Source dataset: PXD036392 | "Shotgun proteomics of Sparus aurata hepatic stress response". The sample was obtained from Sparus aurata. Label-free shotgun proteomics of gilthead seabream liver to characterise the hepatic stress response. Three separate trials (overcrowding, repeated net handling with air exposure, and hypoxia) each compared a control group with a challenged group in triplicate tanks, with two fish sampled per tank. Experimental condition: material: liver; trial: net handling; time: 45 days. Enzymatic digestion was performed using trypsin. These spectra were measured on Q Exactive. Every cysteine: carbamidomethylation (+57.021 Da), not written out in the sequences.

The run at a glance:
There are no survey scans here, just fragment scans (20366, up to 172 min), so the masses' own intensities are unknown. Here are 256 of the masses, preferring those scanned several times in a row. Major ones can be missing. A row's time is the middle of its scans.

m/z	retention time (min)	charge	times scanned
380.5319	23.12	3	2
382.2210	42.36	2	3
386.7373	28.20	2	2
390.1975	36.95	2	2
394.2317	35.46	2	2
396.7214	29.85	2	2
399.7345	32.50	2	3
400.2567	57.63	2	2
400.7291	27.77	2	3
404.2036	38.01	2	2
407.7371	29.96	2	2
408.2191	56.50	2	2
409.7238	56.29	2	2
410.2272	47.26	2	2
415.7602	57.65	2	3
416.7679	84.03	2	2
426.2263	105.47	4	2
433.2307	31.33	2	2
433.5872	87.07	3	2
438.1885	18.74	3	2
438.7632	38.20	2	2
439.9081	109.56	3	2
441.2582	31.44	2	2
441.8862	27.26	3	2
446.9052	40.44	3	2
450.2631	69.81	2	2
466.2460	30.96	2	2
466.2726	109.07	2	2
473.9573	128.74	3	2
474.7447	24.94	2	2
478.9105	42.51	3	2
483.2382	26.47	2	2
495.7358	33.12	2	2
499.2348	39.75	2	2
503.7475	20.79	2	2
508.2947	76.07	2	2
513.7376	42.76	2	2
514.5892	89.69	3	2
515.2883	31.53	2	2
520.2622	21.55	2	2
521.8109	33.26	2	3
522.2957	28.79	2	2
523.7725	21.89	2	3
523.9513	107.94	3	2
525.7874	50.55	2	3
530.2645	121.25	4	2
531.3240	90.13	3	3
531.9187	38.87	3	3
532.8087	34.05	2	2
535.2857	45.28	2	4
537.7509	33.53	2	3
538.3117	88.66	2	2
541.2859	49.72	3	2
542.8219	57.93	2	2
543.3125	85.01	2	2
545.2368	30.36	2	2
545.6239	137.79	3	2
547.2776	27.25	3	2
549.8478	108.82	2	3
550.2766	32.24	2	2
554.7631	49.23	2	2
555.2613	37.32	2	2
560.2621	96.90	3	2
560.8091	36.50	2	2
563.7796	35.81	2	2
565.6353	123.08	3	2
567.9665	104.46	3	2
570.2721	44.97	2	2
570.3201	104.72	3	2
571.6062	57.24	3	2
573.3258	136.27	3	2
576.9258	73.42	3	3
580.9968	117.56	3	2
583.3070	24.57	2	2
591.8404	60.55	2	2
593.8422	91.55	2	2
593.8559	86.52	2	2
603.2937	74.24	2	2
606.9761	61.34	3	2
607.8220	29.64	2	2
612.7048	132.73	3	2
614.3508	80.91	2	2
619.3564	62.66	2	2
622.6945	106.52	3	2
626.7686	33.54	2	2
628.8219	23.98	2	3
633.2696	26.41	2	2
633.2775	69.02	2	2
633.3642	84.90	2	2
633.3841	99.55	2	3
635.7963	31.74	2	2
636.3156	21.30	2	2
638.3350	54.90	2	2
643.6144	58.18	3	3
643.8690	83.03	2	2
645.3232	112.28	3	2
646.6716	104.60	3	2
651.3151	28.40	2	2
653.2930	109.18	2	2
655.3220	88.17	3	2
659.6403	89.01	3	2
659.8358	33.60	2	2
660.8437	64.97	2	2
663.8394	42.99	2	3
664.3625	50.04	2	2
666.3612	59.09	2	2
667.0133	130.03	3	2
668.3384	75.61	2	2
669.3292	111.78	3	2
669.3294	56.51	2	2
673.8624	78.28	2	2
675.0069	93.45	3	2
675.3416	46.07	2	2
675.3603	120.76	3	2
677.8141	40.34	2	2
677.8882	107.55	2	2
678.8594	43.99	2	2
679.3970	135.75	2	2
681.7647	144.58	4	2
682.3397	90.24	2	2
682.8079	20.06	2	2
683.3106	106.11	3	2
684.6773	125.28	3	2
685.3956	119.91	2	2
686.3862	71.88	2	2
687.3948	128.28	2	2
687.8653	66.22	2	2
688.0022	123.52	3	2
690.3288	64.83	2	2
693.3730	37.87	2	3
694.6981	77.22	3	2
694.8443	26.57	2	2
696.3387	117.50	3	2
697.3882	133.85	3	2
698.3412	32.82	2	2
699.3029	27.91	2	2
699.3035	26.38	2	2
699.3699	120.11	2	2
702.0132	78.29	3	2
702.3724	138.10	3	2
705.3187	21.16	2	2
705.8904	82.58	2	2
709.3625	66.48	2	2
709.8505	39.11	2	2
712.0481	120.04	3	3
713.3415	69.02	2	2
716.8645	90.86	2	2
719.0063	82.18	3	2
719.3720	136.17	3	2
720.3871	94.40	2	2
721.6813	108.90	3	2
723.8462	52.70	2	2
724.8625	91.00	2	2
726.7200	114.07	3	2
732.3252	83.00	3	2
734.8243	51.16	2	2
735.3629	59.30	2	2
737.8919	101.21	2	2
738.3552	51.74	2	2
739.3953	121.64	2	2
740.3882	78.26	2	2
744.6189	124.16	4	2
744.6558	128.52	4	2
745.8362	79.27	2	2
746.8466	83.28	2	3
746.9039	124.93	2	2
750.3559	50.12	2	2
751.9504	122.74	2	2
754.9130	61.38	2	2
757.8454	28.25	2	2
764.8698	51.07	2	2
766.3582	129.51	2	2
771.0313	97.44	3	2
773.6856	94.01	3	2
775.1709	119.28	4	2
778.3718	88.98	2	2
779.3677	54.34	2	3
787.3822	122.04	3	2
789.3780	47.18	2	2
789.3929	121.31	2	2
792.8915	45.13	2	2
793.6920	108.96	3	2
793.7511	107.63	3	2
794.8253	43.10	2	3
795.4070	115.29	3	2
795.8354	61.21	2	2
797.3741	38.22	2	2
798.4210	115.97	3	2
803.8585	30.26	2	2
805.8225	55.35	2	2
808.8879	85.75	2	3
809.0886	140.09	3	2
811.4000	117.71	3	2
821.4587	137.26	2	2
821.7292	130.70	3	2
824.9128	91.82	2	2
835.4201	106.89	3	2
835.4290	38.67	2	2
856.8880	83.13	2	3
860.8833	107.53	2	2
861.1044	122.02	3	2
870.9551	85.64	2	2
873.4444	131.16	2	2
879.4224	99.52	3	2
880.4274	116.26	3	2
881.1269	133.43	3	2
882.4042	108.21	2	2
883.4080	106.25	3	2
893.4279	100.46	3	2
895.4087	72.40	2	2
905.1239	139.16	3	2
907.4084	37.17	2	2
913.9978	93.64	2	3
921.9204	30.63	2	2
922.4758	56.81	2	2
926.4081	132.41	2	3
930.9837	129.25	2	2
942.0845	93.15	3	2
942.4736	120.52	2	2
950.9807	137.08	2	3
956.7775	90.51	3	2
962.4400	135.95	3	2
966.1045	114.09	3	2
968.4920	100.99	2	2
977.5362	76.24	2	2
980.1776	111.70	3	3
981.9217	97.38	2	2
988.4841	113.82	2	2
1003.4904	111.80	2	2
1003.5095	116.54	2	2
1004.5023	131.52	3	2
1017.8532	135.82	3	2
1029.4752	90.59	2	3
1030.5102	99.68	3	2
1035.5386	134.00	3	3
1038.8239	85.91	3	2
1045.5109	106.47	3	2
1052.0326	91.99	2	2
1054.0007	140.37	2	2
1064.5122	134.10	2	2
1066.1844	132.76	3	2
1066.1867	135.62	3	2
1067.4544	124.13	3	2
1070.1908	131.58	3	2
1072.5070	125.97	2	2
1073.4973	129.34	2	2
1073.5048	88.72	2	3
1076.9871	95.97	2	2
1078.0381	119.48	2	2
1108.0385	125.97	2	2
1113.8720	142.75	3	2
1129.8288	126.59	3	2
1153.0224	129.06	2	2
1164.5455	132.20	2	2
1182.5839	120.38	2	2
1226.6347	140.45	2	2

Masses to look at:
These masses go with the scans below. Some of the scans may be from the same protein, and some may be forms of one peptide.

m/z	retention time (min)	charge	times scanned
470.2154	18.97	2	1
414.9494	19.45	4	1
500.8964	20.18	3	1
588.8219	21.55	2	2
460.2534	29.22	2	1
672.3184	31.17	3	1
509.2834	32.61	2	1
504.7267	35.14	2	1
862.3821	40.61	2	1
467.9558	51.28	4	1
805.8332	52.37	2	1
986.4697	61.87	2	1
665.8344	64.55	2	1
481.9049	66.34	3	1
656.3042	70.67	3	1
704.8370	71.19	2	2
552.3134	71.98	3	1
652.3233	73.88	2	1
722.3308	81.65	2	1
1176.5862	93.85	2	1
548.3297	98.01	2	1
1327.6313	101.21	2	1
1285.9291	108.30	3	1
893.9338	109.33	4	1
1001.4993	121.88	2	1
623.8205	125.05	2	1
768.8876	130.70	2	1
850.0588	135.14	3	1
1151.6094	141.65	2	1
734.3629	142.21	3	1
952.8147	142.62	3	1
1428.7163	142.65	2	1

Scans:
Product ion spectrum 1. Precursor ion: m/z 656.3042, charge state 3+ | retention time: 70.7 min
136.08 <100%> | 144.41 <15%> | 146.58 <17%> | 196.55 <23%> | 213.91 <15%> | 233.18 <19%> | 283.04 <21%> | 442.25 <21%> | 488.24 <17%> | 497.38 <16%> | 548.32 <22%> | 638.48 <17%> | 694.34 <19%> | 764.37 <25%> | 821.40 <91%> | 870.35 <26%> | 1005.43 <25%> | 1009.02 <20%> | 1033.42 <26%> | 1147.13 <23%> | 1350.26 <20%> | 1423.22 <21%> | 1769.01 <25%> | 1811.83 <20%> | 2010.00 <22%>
Match: ENRFCYYIGATSDAATK [high, 90%]
From: Mesencephalic astrocyte-derived neurotrophic factor (MANF, A0A671W811)
Explained peaks: imm. Y at 136.08, y5-NH3 at 488.24, y8 at 764.37, y9 at 821.40, b6 at 870.35, a7 at 1005.43, b7 at 1033.42

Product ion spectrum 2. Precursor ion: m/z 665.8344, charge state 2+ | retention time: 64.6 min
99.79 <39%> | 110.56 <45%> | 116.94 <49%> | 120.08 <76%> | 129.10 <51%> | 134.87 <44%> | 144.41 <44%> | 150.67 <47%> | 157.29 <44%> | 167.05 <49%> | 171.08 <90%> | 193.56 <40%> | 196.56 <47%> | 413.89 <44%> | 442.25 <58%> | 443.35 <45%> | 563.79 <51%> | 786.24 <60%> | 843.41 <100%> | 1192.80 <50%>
Match: no confident match

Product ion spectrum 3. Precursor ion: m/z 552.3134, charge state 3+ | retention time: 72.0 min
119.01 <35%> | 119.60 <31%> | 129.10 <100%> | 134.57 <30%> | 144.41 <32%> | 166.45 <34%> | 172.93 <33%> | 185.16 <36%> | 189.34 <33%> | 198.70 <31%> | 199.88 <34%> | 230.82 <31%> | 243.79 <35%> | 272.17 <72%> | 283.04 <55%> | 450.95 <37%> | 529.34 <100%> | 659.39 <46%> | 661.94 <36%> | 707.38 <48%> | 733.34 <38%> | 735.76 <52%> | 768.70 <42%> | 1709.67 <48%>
Match: KIPVPIRDFTSEPR [low, 60%]
From: protein-synthesizing GTPase (EIF2S3B, A0A671XBB7), if the peptide is right
Explained peaks: y2 at 272.17, y12++ at 707.38

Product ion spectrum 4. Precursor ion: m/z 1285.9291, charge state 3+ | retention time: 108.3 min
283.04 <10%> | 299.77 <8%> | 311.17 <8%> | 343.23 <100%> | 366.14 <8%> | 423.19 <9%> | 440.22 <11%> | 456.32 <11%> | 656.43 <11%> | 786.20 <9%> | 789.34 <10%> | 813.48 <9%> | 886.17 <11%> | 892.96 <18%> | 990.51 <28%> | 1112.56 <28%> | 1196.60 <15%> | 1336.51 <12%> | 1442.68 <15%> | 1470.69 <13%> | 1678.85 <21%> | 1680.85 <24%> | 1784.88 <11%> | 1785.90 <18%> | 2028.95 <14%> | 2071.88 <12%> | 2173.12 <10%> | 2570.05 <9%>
Match: LGLSCEEQGSCDQPAPAAAEPQKEEEWSDSLIPVK [low, 60%]
From: a variant or close relative of Caspase-1 (casp1, A8E0J8), if the peptide is right
Explained peaks: int APAA at 311.17, y3 at 343.23, int PAAAE at 440.22, y4 at 456.32, y6 at 656.43, b7 at 789.34, y15++ at 892.96, y20++ at 1112.56, y22++ at 1196.60, b12 at 1336.51, b20 at 2071.88

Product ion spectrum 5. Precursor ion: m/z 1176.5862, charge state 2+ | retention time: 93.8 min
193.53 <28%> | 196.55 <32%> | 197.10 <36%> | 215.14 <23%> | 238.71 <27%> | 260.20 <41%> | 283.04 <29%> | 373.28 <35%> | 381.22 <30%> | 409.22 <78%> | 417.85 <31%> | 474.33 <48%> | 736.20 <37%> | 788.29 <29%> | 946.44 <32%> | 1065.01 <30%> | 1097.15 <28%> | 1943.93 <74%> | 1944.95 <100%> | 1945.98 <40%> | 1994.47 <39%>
Match: AISHPYYNSQNFNNDITLLK [high, 90%]
From: chymotrypsin (CHTRI, Q0GYP6)
Explained peaks: y2 at 260.20, y3 at 373.28, a4 at 381.22, b4 at 409.22, y4 at 474.33, b8 at 946.44, y16 at 1943.93, y16 13C at 1944.95

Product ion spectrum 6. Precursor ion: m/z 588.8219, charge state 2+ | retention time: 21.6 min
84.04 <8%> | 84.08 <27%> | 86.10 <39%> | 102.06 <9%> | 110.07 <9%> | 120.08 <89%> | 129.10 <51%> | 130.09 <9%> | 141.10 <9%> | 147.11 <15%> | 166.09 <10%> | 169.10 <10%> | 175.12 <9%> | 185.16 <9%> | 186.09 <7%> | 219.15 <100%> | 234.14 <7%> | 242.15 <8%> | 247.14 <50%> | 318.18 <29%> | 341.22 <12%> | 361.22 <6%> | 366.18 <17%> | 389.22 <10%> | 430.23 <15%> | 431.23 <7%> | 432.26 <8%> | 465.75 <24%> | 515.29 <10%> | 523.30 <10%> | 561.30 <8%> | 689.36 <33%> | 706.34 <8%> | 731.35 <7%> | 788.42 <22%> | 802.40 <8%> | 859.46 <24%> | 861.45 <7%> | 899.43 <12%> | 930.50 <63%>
Match: FVAAVQEREK [very high, 99%]
From: Glutathione S-transferase kappa (gstk1, A0A671WAQ9)
Explained peaks: imm. E-H2O at 84.04, imm. K-NH3 at 84.08, imm. E at 102.06, imm. F at 120.08, y1-H2O at 129.10, y1-NH3 at 130.09, y1 at 147.11, a2 at 219.15, int VAA at 242.15, b2 at 247.14, b3 at 318.18, int VAAV at 341.22, a4 at 361.22, b4 at 389.22, y7++ at 430.23, y3 at 432.26, y8++ at 465.75, y9++ at 515.29, y4 at 561.30, y5 at 689.36, y6 at 788.42, y7 at 859.46, y8 at 930.50

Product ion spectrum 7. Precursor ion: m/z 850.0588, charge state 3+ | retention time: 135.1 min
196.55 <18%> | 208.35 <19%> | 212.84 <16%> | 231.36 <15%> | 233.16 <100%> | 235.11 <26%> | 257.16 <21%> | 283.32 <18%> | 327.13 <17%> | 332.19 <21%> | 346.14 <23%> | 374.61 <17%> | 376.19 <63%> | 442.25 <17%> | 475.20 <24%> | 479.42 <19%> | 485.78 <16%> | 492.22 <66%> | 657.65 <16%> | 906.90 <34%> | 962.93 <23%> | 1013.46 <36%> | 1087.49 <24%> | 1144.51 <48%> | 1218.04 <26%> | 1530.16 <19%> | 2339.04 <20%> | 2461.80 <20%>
Match: IFDFTLSDTDMDRLSALDCGQK [high, 90%]
From: Zgc:101765 (LOC115590166, A0A671TMT1)
Explained peaks: a2 at 233.16, y2-H2O at 257.16, y3 at 332.19, b3 at 376.19, y4-NH3 at 475.20, y4 at 492.22, y17++ at 962.93, y18++ at 1013.46, y20++ at 1144.51, y21++ at 1218.04

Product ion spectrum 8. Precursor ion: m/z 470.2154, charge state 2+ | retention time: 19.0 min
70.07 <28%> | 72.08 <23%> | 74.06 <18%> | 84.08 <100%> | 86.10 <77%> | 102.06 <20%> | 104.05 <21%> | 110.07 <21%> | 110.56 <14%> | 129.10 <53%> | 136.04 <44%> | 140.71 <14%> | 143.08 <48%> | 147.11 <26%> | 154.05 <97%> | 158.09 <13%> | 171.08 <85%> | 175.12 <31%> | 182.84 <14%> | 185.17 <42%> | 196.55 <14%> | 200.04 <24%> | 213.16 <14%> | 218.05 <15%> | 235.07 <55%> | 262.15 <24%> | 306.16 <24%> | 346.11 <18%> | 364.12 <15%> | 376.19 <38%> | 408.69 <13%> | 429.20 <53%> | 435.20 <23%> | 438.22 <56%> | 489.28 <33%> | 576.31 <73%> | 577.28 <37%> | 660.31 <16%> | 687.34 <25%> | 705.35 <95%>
Match: SM[Oxidation]ESINSR [very high, 99%]
From: Large ribosomal subunit protein eL30 (RPL30, A0A671TYR7)
Explained peaks: imm. L/I at 86.10, imm. E at 102.06, imm. M at 104.05, y1-NH3 at 158.09, b2-CH4SO at 171.08, y1 at 175.12, b2 at 235.07, y2 at 262.15, b3-H2O at 346.11, b3 at 364.12, y3 at 376.19, precursor-CH4SO++ at 438.22, y4 at 489.28, y5 at 576.31, y6-H2O at 687.34, y6 at 705.35

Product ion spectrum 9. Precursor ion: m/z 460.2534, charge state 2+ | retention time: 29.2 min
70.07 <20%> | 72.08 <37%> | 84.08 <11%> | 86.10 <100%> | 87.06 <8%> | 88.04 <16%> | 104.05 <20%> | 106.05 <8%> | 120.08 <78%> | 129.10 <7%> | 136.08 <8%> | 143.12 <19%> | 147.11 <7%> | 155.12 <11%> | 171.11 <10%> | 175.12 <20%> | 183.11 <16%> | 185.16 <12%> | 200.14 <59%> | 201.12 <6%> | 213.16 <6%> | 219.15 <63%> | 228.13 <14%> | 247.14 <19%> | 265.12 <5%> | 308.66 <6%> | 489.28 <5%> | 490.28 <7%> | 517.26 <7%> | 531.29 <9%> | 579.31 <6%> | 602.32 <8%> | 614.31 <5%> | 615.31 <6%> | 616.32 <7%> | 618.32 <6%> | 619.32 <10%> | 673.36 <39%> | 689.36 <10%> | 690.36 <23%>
Relative to scan 6, this peptide measures about 257.14 Da lighter. Recurring here: that scan's b2. Moved by the same mass: scan 6's y3 to 175.12 (y1 here), y6 to 531.29 (y4 here), y7 to 602.32 (y5 here), y8 to 673.36 (y6 here).
Match: FVAAVQER [very high, 98%]
From: Glutathione S-transferase kappa (gstk1, A0A671WAQ9)
Explained peaks: imm. V at 72.08, imm. F at 120.08, y1 at 175.12, a2 at 219.15, b2 at 247.14, y4 at 531.29, y5 at 602.32, y6 at 673.36

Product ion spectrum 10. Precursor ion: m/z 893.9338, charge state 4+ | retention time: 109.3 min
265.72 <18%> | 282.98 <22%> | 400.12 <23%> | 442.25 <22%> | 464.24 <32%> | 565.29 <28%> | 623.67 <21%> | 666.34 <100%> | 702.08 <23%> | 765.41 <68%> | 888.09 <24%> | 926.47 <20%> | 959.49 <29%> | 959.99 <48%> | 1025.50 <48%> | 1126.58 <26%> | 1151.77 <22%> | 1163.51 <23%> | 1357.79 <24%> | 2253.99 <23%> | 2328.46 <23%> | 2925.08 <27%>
Match: TERPVNSAAISPIMDHVVMGGGQEAMEVTTTSTR [low, 60%]
From: Eukaryotic translation initiation factor 3 subunit I (EIF3I, A0A671THB7), if the peptide is right
Explained peaks: y4 at 464.24, y5 at 565.29, y6 at 666.34, y7 at 765.41, b9 at 926.47, b18++ at 959.49, b18++ 13C at 959.99, y9 at 1025.50, b11 at 1126.58

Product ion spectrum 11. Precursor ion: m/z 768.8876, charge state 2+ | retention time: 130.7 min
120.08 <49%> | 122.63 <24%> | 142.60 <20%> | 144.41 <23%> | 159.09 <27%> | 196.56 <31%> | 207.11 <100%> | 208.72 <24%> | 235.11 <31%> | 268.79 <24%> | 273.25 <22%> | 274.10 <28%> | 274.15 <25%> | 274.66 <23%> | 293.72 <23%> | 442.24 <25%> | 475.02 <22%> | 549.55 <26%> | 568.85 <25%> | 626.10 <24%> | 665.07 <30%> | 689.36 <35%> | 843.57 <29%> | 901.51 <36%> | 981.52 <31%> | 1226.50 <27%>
Match: SFSGEQLVDWLQK [high, 90%]
From: Zgc:152951 (zgc:152951, A0A671XD13)
Explained peaks: imm. F at 120.08, imm. W at 159.09, a2 at 207.11, b2 at 235.11, int SGE at 274.10, y5 at 689.36, y7 at 901.51

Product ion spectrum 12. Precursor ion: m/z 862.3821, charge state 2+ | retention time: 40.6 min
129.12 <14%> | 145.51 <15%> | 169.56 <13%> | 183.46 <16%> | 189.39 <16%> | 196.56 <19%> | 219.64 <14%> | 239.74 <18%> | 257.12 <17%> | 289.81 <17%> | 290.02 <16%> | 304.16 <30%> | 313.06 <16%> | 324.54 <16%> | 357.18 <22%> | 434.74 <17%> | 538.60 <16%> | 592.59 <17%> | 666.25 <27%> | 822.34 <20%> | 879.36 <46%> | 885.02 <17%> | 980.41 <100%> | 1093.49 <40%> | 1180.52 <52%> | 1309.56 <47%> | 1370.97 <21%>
Match: SAANAESITGGVSCDER [very high, 99%]
From: Si:ch211-11k18.4 (si:ch211-11k18.4, A0A671U4A0)
Explained peaks: int AAN at 257.12, y2 at 304.16, y5 at 666.25, y7 at 822.34, y8 at 879.36, y9 at 980.41, y10 at 1093.49, y11 at 1180.52, y12 at 1309.56

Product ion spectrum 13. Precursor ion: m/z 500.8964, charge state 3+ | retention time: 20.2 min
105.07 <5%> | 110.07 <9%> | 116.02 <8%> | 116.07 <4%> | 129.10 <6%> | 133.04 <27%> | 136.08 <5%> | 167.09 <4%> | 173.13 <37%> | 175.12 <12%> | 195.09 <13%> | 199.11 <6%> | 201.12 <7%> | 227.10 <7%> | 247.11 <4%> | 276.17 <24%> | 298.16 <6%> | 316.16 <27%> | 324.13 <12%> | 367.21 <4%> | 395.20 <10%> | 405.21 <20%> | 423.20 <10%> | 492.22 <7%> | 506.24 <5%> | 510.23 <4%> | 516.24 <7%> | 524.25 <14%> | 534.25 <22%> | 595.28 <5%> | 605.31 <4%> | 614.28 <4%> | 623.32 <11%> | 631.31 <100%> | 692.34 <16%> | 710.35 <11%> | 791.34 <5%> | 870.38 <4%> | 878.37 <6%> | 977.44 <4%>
Match: TVGHEVSCPEETR [very high, 99%]
From: Phosphomannomutase (PMM2, A0A671UVY5)
Explained peaks: imm. H at 110.07, imm. C(cam) at 133.04, int GH-CO at 167.09, a2 at 173.13, y1 at 175.12, int GH at 195.09, int PE-CO at 199.11, b2 at 201.12, int PE at 227.10, y2 at 276.17, y5++ at 316.16, int GHE at 324.13, a4 at 367.21, b4 at 395.20, y3 at 405.21, int VGHE at 423.20, b5-H2O at 506.24, y4-H2O at 516.24, b5 at 524.25, y4 at 534.25, b6-H2O at 605.31, y5-NH3 at 614.28, b6 at 623.32, y5 at 631.31, b7-H2O at 692.34, b7 at 710.35, y6 at 791.34, b8 at 870.38, y7 at 878.37, y8 at 977.44

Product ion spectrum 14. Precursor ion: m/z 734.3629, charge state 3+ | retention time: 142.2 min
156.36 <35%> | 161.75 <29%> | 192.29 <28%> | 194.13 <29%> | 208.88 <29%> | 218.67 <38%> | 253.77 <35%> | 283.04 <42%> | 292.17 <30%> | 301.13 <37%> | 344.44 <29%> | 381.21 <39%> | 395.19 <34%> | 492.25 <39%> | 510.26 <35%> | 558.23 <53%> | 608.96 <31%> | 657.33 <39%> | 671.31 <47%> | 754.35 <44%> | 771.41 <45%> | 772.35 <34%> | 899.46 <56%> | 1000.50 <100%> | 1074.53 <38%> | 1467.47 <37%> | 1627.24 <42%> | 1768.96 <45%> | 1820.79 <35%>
Match: YHEQLTTQSLTELFESFK [very high, 99%]
From: Clathrin heavy chain (cltca, A0A671V0B5)
Explained peaks: b2 at 301.13, y3 at 381.21, y4-H2O at 492.25, y4 at 510.26, b4 at 558.23, y5 at 657.33, b5 at 671.31, b6-H2O at 754.35, b6 at 772.35, y7 at 899.46, y8 at 1000.50

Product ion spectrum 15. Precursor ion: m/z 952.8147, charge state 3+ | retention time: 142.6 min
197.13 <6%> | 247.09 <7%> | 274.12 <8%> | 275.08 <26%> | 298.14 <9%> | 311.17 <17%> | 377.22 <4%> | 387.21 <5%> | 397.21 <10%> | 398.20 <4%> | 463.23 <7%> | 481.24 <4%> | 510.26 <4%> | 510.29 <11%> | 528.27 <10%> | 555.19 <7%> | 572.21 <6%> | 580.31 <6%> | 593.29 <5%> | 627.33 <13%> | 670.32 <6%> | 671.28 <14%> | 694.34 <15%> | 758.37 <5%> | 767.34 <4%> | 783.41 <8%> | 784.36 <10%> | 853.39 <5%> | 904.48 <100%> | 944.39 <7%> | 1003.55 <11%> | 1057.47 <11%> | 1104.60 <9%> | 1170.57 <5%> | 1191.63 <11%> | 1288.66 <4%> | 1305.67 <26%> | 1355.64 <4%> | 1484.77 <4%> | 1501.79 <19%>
Match: NCPEAVICIIANPVNSTVPITSEVMK [very high, 99%]
From: Malate dehydrogenase (MDH2, A0A671X6Z0)
Explained peaks: int PV at 197.13, a2 at 247.09, int IC at 274.12, b2 at 275.08, int PEA at 298.14, int NPV at 311.17, y3 at 377.22, int ICI at 387.21, int PEAV at 397.21, int PVNS at 398.20, int PEAVI at 510.29, int PITSE at 528.27, b5-NH3 at 555.19, b5 at 572.21, y5 at 593.29, int PITSEV at 627.33, int PEAVIC at 670.32, b6 at 671.28, y6 at 694.34, b7-NH3 at 767.34, b7 at 784.36, y8 at 904.48, b8 at 944.39, y9 at 1003.55, b9 at 1057.47, y10 at 1104.60, b10 at 1170.57, y11 at 1191.63, y12-NH3 at 1288.66, y12 at 1305.67, b12 at 1355.64, y14-NH3 at 1484.77, y14 at 1501.79

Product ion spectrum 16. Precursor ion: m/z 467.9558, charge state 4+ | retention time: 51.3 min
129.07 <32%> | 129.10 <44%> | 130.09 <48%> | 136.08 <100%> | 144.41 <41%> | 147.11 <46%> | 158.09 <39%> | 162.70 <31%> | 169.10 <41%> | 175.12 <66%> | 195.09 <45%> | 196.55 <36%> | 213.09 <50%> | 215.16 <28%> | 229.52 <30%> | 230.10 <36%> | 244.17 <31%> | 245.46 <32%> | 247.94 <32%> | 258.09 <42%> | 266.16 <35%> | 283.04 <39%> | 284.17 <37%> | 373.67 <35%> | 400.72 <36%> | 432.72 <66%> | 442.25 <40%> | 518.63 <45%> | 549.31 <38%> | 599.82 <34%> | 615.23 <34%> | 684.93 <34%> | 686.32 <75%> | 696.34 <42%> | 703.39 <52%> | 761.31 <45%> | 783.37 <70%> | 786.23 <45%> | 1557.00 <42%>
Match: GAGHPCYLDDPDTWHK [high, 90%]
From: Putative protein-lysine deacylase ABHD14B (ABHD14B, A0A671W9Q2)
Explained peaks: b2 at 129.07, y1-H2O at 129.10, y1-NH3 at 130.09, imm. Y at 136.08, y1 at 147.11, a3 at 158.09, y2-H2O at 266.16, y2 at 284.17, y5 at 686.32, y6 at 783.37

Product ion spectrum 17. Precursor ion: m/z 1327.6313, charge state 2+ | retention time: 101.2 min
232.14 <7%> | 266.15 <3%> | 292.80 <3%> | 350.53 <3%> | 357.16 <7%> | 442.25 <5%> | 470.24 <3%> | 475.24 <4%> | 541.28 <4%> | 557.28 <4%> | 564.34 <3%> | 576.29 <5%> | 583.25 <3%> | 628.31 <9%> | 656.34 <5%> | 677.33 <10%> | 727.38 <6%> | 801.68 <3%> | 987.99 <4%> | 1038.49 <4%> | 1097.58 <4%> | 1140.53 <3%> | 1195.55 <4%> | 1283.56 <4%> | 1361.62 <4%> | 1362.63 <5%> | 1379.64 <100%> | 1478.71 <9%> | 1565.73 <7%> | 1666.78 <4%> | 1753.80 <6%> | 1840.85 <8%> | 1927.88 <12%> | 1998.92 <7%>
Match: VSPVCLASSSTSVPSGTTCVTTGWGR [very high, 99%]
From: chymotrypsin (CHTRI, Q0GYP6)
Explained peaks: y2 at 232.14, b3-H2O at 266.15, int PVC at 357.16, int PVCL at 470.24, y4 at 475.24, int PVCLA at 541.28, y5 at 576.29, int PVCLAS at 628.31, b6 at 656.34, y6 at 677.33, b7 at 727.38, y11 at 1195.55, y13-H2O at 1361.62, y13-NH3 at 1362.63, y13 at 1379.64, y14 at 1478.71, y15 at 1565.73, y16 at 1666.78, y17 at 1753.80, y18 at 1840.85, y19 at 1927.88, y20 at 1998.92

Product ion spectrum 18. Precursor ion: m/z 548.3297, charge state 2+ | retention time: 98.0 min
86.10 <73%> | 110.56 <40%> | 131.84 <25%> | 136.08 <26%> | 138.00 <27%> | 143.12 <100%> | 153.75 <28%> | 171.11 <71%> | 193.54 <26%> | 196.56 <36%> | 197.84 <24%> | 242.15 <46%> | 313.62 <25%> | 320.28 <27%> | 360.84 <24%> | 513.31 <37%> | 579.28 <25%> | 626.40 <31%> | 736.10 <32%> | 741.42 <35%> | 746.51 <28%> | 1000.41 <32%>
Match: AVAIDLPALGR [very high, 99%]
From: Putative protein-lysine deacylase ABHD14B (ABHD14B, A0A671W9Q2)
Explained peaks: imm. L/I at 86.10, a2 at 143.12, b2 at 171.11, b3 at 242.15, y5 at 513.31, y6 at 626.40, y7 at 741.42

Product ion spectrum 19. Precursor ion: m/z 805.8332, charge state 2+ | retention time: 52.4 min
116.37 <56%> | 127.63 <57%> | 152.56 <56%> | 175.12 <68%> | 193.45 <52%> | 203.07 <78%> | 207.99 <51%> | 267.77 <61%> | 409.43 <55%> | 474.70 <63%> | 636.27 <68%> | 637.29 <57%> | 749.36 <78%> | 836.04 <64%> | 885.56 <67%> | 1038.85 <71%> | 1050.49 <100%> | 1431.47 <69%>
Match: SDEDNSVDLMNSER [high, 90%]
From: Solute carrier family 29 member 1 (Augustine blood group) (SLC29A1, A0A671TGH3)
Explained peaks: y1 at 175.12, b2 at 203.07, y5 at 636.27, y6 at 749.36, y9 at 1050.49

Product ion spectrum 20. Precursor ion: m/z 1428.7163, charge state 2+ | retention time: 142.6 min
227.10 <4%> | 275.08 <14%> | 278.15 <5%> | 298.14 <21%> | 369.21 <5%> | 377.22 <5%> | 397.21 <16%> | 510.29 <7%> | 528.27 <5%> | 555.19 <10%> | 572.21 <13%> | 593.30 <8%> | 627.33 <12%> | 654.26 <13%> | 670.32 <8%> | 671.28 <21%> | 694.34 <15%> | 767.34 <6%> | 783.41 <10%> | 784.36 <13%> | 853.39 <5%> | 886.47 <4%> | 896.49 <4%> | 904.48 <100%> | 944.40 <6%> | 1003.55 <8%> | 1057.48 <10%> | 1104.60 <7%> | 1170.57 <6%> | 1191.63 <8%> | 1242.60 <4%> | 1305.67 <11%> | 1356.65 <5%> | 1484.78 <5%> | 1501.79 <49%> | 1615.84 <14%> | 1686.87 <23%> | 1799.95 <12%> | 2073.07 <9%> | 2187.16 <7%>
Same neutral mass as scan 15, in a different charge state and at about the same time. Shared peaks include scan 15's y5, y6, y8, y9, y10, y11, y12 and y14.
Match: NCPEAVICIIANPVNSTVPITSEVMK [very high, 99%]
From: Malate dehydrogenase (MDH2, A0A671X6Z0)
Explained peaks: int PE at 227.10, b2 at 275.08, y2 at 278.15, int PEA at 298.14, y3 at 377.22, int PEAV at 397.21, int PEAVI at 510.29, int PITSE at 528.27, b5-NH3 at 555.19, b5 at 572.21, y5 at 593.30, int PITSEV at 627.33, b6-NH3 at 654.26, int PEAVIC at 670.32, b6 at 671.28, y6 at 694.34, b7-NH3 at 767.34, b7 at 784.36, y8-H2O at 886.47, y8 at 904.48, b8 at 944.40, y9 at 1003.55, b9 at 1057.48, y10 at 1104.60, b10 at 1170.57, y11 at 1191.63, y12 at 1305.67, y14-NH3 at 1484.78, y14 at 1501.79, y15 at 1615.84, y16 at 1686.87, y17 at 1799.95, y19 at 2073.07

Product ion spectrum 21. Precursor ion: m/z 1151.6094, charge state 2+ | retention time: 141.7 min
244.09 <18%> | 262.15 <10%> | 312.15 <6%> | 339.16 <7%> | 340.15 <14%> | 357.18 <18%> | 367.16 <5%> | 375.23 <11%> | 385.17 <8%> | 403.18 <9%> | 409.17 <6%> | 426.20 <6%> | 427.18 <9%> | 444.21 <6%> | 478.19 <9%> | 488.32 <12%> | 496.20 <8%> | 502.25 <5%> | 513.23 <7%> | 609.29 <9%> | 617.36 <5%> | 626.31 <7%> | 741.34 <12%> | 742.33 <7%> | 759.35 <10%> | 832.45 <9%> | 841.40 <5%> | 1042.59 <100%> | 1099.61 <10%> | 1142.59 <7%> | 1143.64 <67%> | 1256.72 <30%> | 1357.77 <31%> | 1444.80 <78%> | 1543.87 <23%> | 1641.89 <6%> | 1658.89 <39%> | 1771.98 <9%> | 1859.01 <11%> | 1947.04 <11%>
Match: QDLSSLDVSTLTPLSQEIISR [very high, 99%]
From: protein-synthesizing GTPase (EIF2S3B, A0A671XBB7)
Explained peaks: b2 at 244.09, y2 at 262.15, b3-H2O at 339.16, b3-NH3 at 340.15, b3 at 357.18, y3 at 375.23, int DLSS at 403.18, b4-H2O at 426.20, b4-NH3 at 427.18, b4 at 444.21, y4 at 488.32, b5-H2O at 513.23, y5 at 617.36, b6-H2O at 626.31, b7-H2O at 741.34, b7-NH3 at 742.33, b7 at 759.35, y7 at 832.45, y9 at 1042.59, precursor-H2O++ at 1142.59, y10 at 1143.64, y11 at 1256.72, y12 at 1357.77, y13 at 1444.80, y14 at 1543.87, y15 at 1658.89, y16 at 1771.98, y17 at 1859.01

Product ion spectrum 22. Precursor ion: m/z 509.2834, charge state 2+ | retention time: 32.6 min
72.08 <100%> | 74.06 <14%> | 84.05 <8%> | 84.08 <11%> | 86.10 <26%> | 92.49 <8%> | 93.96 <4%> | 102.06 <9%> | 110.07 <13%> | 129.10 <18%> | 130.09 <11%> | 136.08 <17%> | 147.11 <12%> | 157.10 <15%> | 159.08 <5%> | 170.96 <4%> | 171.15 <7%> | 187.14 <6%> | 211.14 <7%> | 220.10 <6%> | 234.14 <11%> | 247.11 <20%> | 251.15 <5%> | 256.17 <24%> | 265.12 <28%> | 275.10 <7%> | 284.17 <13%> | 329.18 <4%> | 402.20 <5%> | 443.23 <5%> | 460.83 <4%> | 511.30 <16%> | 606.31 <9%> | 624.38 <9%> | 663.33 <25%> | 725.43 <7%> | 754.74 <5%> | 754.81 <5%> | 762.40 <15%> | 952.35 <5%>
Match: VGVVGGSDLSK [very high, 99%]
From: Phosphomannomutase (PMM2, A0A671UVY5)
Explained peaks: imm. V at 72.08, imm. K-NH3 at 84.08, imm. L/I at 86.10, a2 at 129.10, y1-NH3 at 130.09, y1 at 147.11, b2 at 157.10, y2 at 234.14, b3 at 256.17, y6 at 606.31, y7 at 663.33, y8 at 762.40

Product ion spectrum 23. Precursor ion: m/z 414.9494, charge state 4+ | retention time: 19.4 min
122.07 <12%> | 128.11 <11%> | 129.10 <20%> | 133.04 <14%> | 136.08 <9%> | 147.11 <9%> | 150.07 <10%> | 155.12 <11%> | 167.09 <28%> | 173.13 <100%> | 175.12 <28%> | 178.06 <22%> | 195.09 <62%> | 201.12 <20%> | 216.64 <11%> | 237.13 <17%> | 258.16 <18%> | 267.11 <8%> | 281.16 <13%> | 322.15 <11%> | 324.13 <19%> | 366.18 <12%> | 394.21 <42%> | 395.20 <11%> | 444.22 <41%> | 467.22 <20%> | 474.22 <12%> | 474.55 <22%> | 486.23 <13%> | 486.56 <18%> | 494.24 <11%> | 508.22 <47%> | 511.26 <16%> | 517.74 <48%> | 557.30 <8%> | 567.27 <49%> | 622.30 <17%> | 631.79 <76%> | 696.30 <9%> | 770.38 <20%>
Against scan 13, the neutral mass is about 156.10 Da heavier. The peaks in common include scan 13's b2, b4 and y1. Shifted by that mass, divided by the ion's charge: that scan's y5++ to 394.21 (y6++ here).
Match: TVGHEVSCPEETRR [very high, 99%]
From: Phosphomannomutase (PMM2, A0A671UVY5)
Explained peaks: imm. C(cam) at 133.04, int GH-CO at 167.09, a2 at 173.13, y1 at 175.12, int GH at 195.09, b2 at 201.12, y3++ at 216.64, int TR at 258.16, int HE at 267.11, y4++ at 281.16, int GHE at 324.13, y6++ at 394.21, b4 at 395.20, y11+++ at 467.22, y7++ at 474.22, y12+++ at 486.23, y12+++ 13C at 486.56, y8++ at 517.74, y9++ at 567.27, y10++ at 631.79, y6-NH3 at 770.38
Likely interfering peptide: VHEQQLGEM[Oxidation]R, charge 3, m/z 414.87; its peaks: b2 at 237.13, y2 at 322.15, b3 at 366.18, b4 at 494.24, y4 at 508.22, b5 at 622.30

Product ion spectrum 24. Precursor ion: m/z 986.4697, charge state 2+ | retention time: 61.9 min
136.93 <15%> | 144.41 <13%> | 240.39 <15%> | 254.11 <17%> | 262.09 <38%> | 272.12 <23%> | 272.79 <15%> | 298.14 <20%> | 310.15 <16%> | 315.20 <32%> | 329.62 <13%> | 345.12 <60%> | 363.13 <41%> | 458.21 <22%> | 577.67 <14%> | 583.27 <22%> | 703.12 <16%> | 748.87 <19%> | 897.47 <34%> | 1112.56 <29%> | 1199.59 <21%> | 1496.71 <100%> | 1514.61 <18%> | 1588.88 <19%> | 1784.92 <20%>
Match: TCTLPEASGSAPQEIDPAK [high, 90%]
From: Transmembrane 9 superfamily member (TM9SF4, A0A671UA10)
Explained peaks: b2 at 262.09, int PEA at 298.14, y3 at 315.20, b3-H2O at 345.12, b3 at 363.13, b4-H2O at 458.21, int PQEID at 583.27, y15++ at 748.87, y8 at 897.47, y11 at 1112.56, y12 at 1199.59, y15 at 1496.71

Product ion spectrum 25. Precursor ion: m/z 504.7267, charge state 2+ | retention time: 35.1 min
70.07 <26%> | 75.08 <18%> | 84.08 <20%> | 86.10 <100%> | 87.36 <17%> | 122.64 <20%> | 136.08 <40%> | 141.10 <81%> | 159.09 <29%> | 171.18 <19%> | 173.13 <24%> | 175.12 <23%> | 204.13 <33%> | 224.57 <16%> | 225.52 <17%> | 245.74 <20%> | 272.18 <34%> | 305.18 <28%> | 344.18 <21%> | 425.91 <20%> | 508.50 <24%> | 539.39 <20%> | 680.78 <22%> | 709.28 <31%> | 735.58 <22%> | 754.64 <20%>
Match: LWDCETGK [low, 50%]
From: Eukaryotic translation initiation factor 3 subunit I (EIF3I, A0A671THB7), if the peptide is right
Explained peaks: imm. K-NH3 at 84.08, imm. L/I at 86.10, imm. W at 159.09, y2 at 204.13, a2 at 272.18, y3 at 305.18, y6 at 709.28

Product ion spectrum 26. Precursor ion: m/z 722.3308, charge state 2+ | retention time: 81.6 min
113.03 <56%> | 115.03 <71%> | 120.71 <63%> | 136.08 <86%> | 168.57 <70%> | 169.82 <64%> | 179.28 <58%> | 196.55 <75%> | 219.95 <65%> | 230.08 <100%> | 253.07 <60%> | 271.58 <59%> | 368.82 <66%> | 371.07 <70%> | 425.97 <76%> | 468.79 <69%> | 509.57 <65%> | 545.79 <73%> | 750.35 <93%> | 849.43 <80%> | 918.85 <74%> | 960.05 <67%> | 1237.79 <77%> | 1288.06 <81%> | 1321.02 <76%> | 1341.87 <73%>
Match: DNYSTIHFFGDK [low, 60%]
From: Phosphomannomutase (PMM2, A0A671UVY5), if the peptide is right
Explained peaks: imm. Y at 136.08, b2 at 230.08, y6 at 750.35

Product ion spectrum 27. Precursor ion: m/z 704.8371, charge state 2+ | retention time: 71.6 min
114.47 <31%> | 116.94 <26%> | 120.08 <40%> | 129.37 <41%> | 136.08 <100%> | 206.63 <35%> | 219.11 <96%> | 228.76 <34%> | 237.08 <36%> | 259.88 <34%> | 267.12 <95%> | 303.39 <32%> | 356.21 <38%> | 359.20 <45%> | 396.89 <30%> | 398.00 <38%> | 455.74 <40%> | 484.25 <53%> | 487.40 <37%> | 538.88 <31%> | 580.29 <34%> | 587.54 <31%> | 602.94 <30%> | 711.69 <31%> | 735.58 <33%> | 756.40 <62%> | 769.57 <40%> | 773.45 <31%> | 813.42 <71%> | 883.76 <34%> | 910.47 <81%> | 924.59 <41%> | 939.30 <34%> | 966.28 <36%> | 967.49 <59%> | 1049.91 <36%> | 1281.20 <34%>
Match: YMFGPGPSNVPSR [high, 90%]
From: Alanine--glyoxylate aminotransferase (AGXT, A0A671VS72)
Explained peaks: imm. F at 120.08, imm. Y at 136.08, a2 at 267.12, y3 at 359.20, y9++ at 455.74, y10++ at 484.25, y7 at 756.40, y8 at 813.42, y9 at 910.47, y10 at 967.49

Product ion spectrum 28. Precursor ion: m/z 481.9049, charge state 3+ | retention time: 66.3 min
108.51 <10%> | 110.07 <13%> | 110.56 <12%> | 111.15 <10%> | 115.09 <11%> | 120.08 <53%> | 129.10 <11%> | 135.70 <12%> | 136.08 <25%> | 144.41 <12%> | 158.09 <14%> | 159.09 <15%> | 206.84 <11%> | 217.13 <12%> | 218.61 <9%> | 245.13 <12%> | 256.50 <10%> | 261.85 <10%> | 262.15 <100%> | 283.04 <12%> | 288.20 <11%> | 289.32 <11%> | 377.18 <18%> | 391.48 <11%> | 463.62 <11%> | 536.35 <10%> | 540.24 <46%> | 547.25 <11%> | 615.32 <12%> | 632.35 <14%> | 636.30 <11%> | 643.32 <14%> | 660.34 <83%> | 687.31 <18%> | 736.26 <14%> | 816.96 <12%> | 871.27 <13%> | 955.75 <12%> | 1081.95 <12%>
Match: FLRENPFYDSR [very high, 99%]
From: Clathrin heavy chain (cltca, A0A671V0B5)
Explained peaks: imm. F at 120.08, imm. Y at 136.08, y1-NH3 at 158.09, y2-NH3 at 245.13, y2 at 262.15, y3 at 377.18, y4 at 540.24, a5 at 632.35, b5-NH3 at 643.32, b5 at 660.34, y5 at 687.31

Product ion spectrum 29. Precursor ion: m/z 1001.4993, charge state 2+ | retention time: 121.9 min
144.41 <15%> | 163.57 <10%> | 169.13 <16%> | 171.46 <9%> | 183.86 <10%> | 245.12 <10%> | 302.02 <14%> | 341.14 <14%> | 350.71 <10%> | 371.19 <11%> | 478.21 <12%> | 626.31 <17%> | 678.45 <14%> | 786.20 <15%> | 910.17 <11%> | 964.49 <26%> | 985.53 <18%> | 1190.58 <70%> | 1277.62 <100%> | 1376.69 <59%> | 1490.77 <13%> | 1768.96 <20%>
Match: GPTEQLVSPEPSVFEMVR [low, 60%]
From: a variant or close relative of Protein phosphatase 1B (ppm1bb, A0A671YX04), if the peptide is right
Explained peaks: int EQL at 371.19, b6 at 626.31, y8 at 964.49, y10 at 1190.58, y11 at 1277.62, y12 at 1376.69

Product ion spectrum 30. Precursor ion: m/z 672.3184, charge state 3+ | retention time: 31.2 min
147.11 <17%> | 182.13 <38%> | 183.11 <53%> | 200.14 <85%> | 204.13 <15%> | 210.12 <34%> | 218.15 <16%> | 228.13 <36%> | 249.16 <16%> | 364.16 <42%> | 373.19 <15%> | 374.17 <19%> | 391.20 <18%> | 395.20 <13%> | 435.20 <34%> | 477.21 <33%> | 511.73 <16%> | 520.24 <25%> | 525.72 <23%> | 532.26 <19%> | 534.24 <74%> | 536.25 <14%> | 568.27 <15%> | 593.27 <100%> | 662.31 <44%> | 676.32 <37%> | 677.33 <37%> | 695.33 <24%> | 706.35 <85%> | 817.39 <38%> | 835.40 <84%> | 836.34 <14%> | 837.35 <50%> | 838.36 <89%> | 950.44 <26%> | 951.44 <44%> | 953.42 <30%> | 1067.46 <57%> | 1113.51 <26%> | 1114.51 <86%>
Match: TGVHHYSGNNIELGTACGK [very high, 99%]
From: Large ribosomal subunit protein eL30 (RPL30, A0A671TYR7)
Explained peaks: y1 at 147.11, int NI-CO at 200.14, y2 at 204.13, int NI at 228.13, y3 at 364.16, b4 at 395.20, y4 at 435.20, b9++ at 477.21, b10-NH3++ at 525.72, b5 at 532.26, b10++ at 534.24, y5 at 536.25, y6 at 593.27, b6 at 695.33, y7 at 706.35, y8-H2O at 817.39, y8 at 835.40, b9 at 953.42, b10 at 1067.46

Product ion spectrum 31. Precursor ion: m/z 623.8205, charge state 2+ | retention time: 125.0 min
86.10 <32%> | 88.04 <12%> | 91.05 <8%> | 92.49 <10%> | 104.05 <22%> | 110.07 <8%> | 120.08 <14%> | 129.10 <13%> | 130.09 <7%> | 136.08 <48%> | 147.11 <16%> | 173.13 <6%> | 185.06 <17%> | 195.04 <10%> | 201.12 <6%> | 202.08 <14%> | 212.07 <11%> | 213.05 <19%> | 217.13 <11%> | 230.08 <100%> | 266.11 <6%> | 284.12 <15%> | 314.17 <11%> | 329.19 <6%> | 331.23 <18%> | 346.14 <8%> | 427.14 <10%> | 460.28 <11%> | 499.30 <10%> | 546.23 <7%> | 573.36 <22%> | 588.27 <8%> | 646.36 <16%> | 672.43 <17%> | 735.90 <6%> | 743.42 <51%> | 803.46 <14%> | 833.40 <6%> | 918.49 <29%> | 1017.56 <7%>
Match: DNVDMVLEALK [very high, 99%]
From: Alanine--glyoxylate aminotransferase (AGXT, A0A671VS72)
Explained peaks: imm. L/I at 86.10, a1 at 88.04, imm. M at 104.05, y1-H2O at 129.10, y1-NH3 at 130.09, y1 at 147.11, a2 at 202.08, b2-H2O at 212.07, b2-NH3 at 213.05, b2 at 230.08, int LEA at 314.17, y3 at 331.23, int VDM at 346.14, b4-NH3 at 427.14, y4 at 460.28, y5 at 573.36, y6 at 672.43, y7 at 803.46, y8 at 918.49, y9 at 1017.56

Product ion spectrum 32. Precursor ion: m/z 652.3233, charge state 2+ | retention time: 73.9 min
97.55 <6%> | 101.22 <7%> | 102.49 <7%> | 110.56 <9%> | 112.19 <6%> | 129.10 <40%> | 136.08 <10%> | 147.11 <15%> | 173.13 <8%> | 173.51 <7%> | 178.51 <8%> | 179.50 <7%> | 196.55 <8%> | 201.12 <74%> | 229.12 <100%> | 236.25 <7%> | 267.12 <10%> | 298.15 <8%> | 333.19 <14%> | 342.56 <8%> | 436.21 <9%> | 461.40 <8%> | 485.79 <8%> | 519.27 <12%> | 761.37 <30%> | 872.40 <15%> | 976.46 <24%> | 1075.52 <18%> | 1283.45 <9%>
Match: VEVSQGGQWWK [very high, 99%]
From: Soluble scavenger receptor cysteine-rich domain-containing protein SSC5D (A0A671VT36)
Explained peaks: y1-H2O at 129.10, y1 at 147.11, a2 at 201.12, b2 at 229.12, y2 at 333.19, y3 at 519.27, y6 at 761.37, y7-NH3 at 872.40, y8 at 976.46, y9 at 1075.52

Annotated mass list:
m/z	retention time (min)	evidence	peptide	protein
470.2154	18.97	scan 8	SM[Oxidation]ESINSR	RPL30
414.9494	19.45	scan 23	TVGHEVSCPEETRR	PMM2
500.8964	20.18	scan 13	TVGHEVSCPEETR	PMM2
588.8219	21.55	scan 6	FVAAVQEREK	gstk1
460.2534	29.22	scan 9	FVAAVQER	gstk1
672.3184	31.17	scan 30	TGVHHYSGNNIELGTACGK	RPL30
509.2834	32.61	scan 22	VGVVGGSDLSK	PMM2
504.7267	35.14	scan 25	LWDCETGK (uncertain)	EIF3I, if the peptide is right
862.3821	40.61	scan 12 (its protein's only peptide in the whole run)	SAANAESITGGVSCDER	si:ch211-11k18.4 (rests on one peptide)
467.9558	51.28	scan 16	GAGHPCYLDDPDTWHK	ABHD14B
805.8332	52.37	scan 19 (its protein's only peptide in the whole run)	SDEDNSVDLMNSER	SLC29A1 (rests on one peptide)
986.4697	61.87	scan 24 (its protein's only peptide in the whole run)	TCTLPEASGSAPQEIDPAK	TM9SF4 (rests on one peptide)
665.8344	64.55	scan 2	unassigned	-
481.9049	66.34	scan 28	FLRENPFYDSR	cltca
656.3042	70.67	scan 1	ENRFCYYIGATSDAATK	MANF
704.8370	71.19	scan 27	YMFGPGPSNVPSR	AGXT
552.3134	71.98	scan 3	KIPVPIRDFTSEPR (uncertain)	EIF2S3B, if the peptide is right
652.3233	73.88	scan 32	VEVSQGGQWWK	Soluble scavenger receptor cysteine-rich domain-containing protein SSC5D (A0A671VT36)
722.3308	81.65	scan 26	DNYSTIHFFGDK (uncertain)	PMM2, if the peptide is right
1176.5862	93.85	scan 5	AISHPYYNSQNFNNDITLLK	CHTRI
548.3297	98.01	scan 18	AVAIDLPALGR	ABHD14B
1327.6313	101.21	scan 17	VSPVCLASSSTSVPSGTTCVTTGWGR	CHTRI
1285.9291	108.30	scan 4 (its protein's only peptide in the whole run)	LGLSCEEQGSCDQPAPAAAEPQKEEEWSDSLIPVK (uncertain)	a variant or close relative of casp1, if the peptide is right (rests on one peptide)
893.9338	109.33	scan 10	TERPVNSAAISPIMDHVVMGGGQEAMEVTTTSTR (uncertain)	EIF3I, if the peptide is right
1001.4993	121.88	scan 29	GPTEQLVSPEPSVFEMVR (uncertain)	a variant or close relative of ppm1bb, if the peptide is right
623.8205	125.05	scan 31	DNVDMVLEALK	AGXT
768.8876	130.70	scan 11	SFSGEQLVDWLQK	Zgc:152951 (A0A671XD13)
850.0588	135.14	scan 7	IFDFTLSDTDMDRLSALDCGQK	Zgc:101765 (A0A671TMT1)
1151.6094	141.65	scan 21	QDLSSLDVSTLTPLSQEIISR	EIF2S3B
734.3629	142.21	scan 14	YHEQLTTQSLTELFESFK	cltca
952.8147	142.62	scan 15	NCPEAVICIIANPVNSTVPITSEVMK	MDH2
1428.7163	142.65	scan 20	NCPEAVICIIANPVNSTVPITSEVMK	MDH2

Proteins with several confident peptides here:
- Scans 5 and 17: 2 peptides of chymotrypsin (CHTRI, Q0GYP6). These scans cover residues 105-124 and 135-160 of its 261 residues.
- Scans 6 and 9: 2 peptides of Glutathione S-transferase kappa (gstk1, A0A671WAQ9). These scans cover residues 101-110 of its 227 residues.
- Scans 8 and 30: 2 peptides of Large ribosomal subunit protein eL30 (RPL30, A0A671TYR7). These scans cover residues 10-17 and 69-87 of its 116 residues.
- Scans 13, 22 and 23: 3 peptides of Phosphomannomutase (PMM2, A0A671UVY5). These scans cover residues 44-54 and 229-242 of its 250 residues. Scan 26 may belong here too.
- Scans 14 and 28: 2 peptides of Clathrin heavy chain (cltca, A0A671V0B5). These scans cover residues 690-707 and 898-908 of its 1690 residues.
- Scans 16 and 18: 2 peptides of Putative protein-lysine deacylase ABHD14B (ABHD14B, A0A671W9Q2). These scans cover residues 65-75 and 187-202 of its 331 residues.
- Scans 27 and 31: 2 peptides of Alanine--glyoxylate aminotransferase (AGXT, A0A671VS72). These scans cover residues 52-64 and 400-410 of its 421 residues.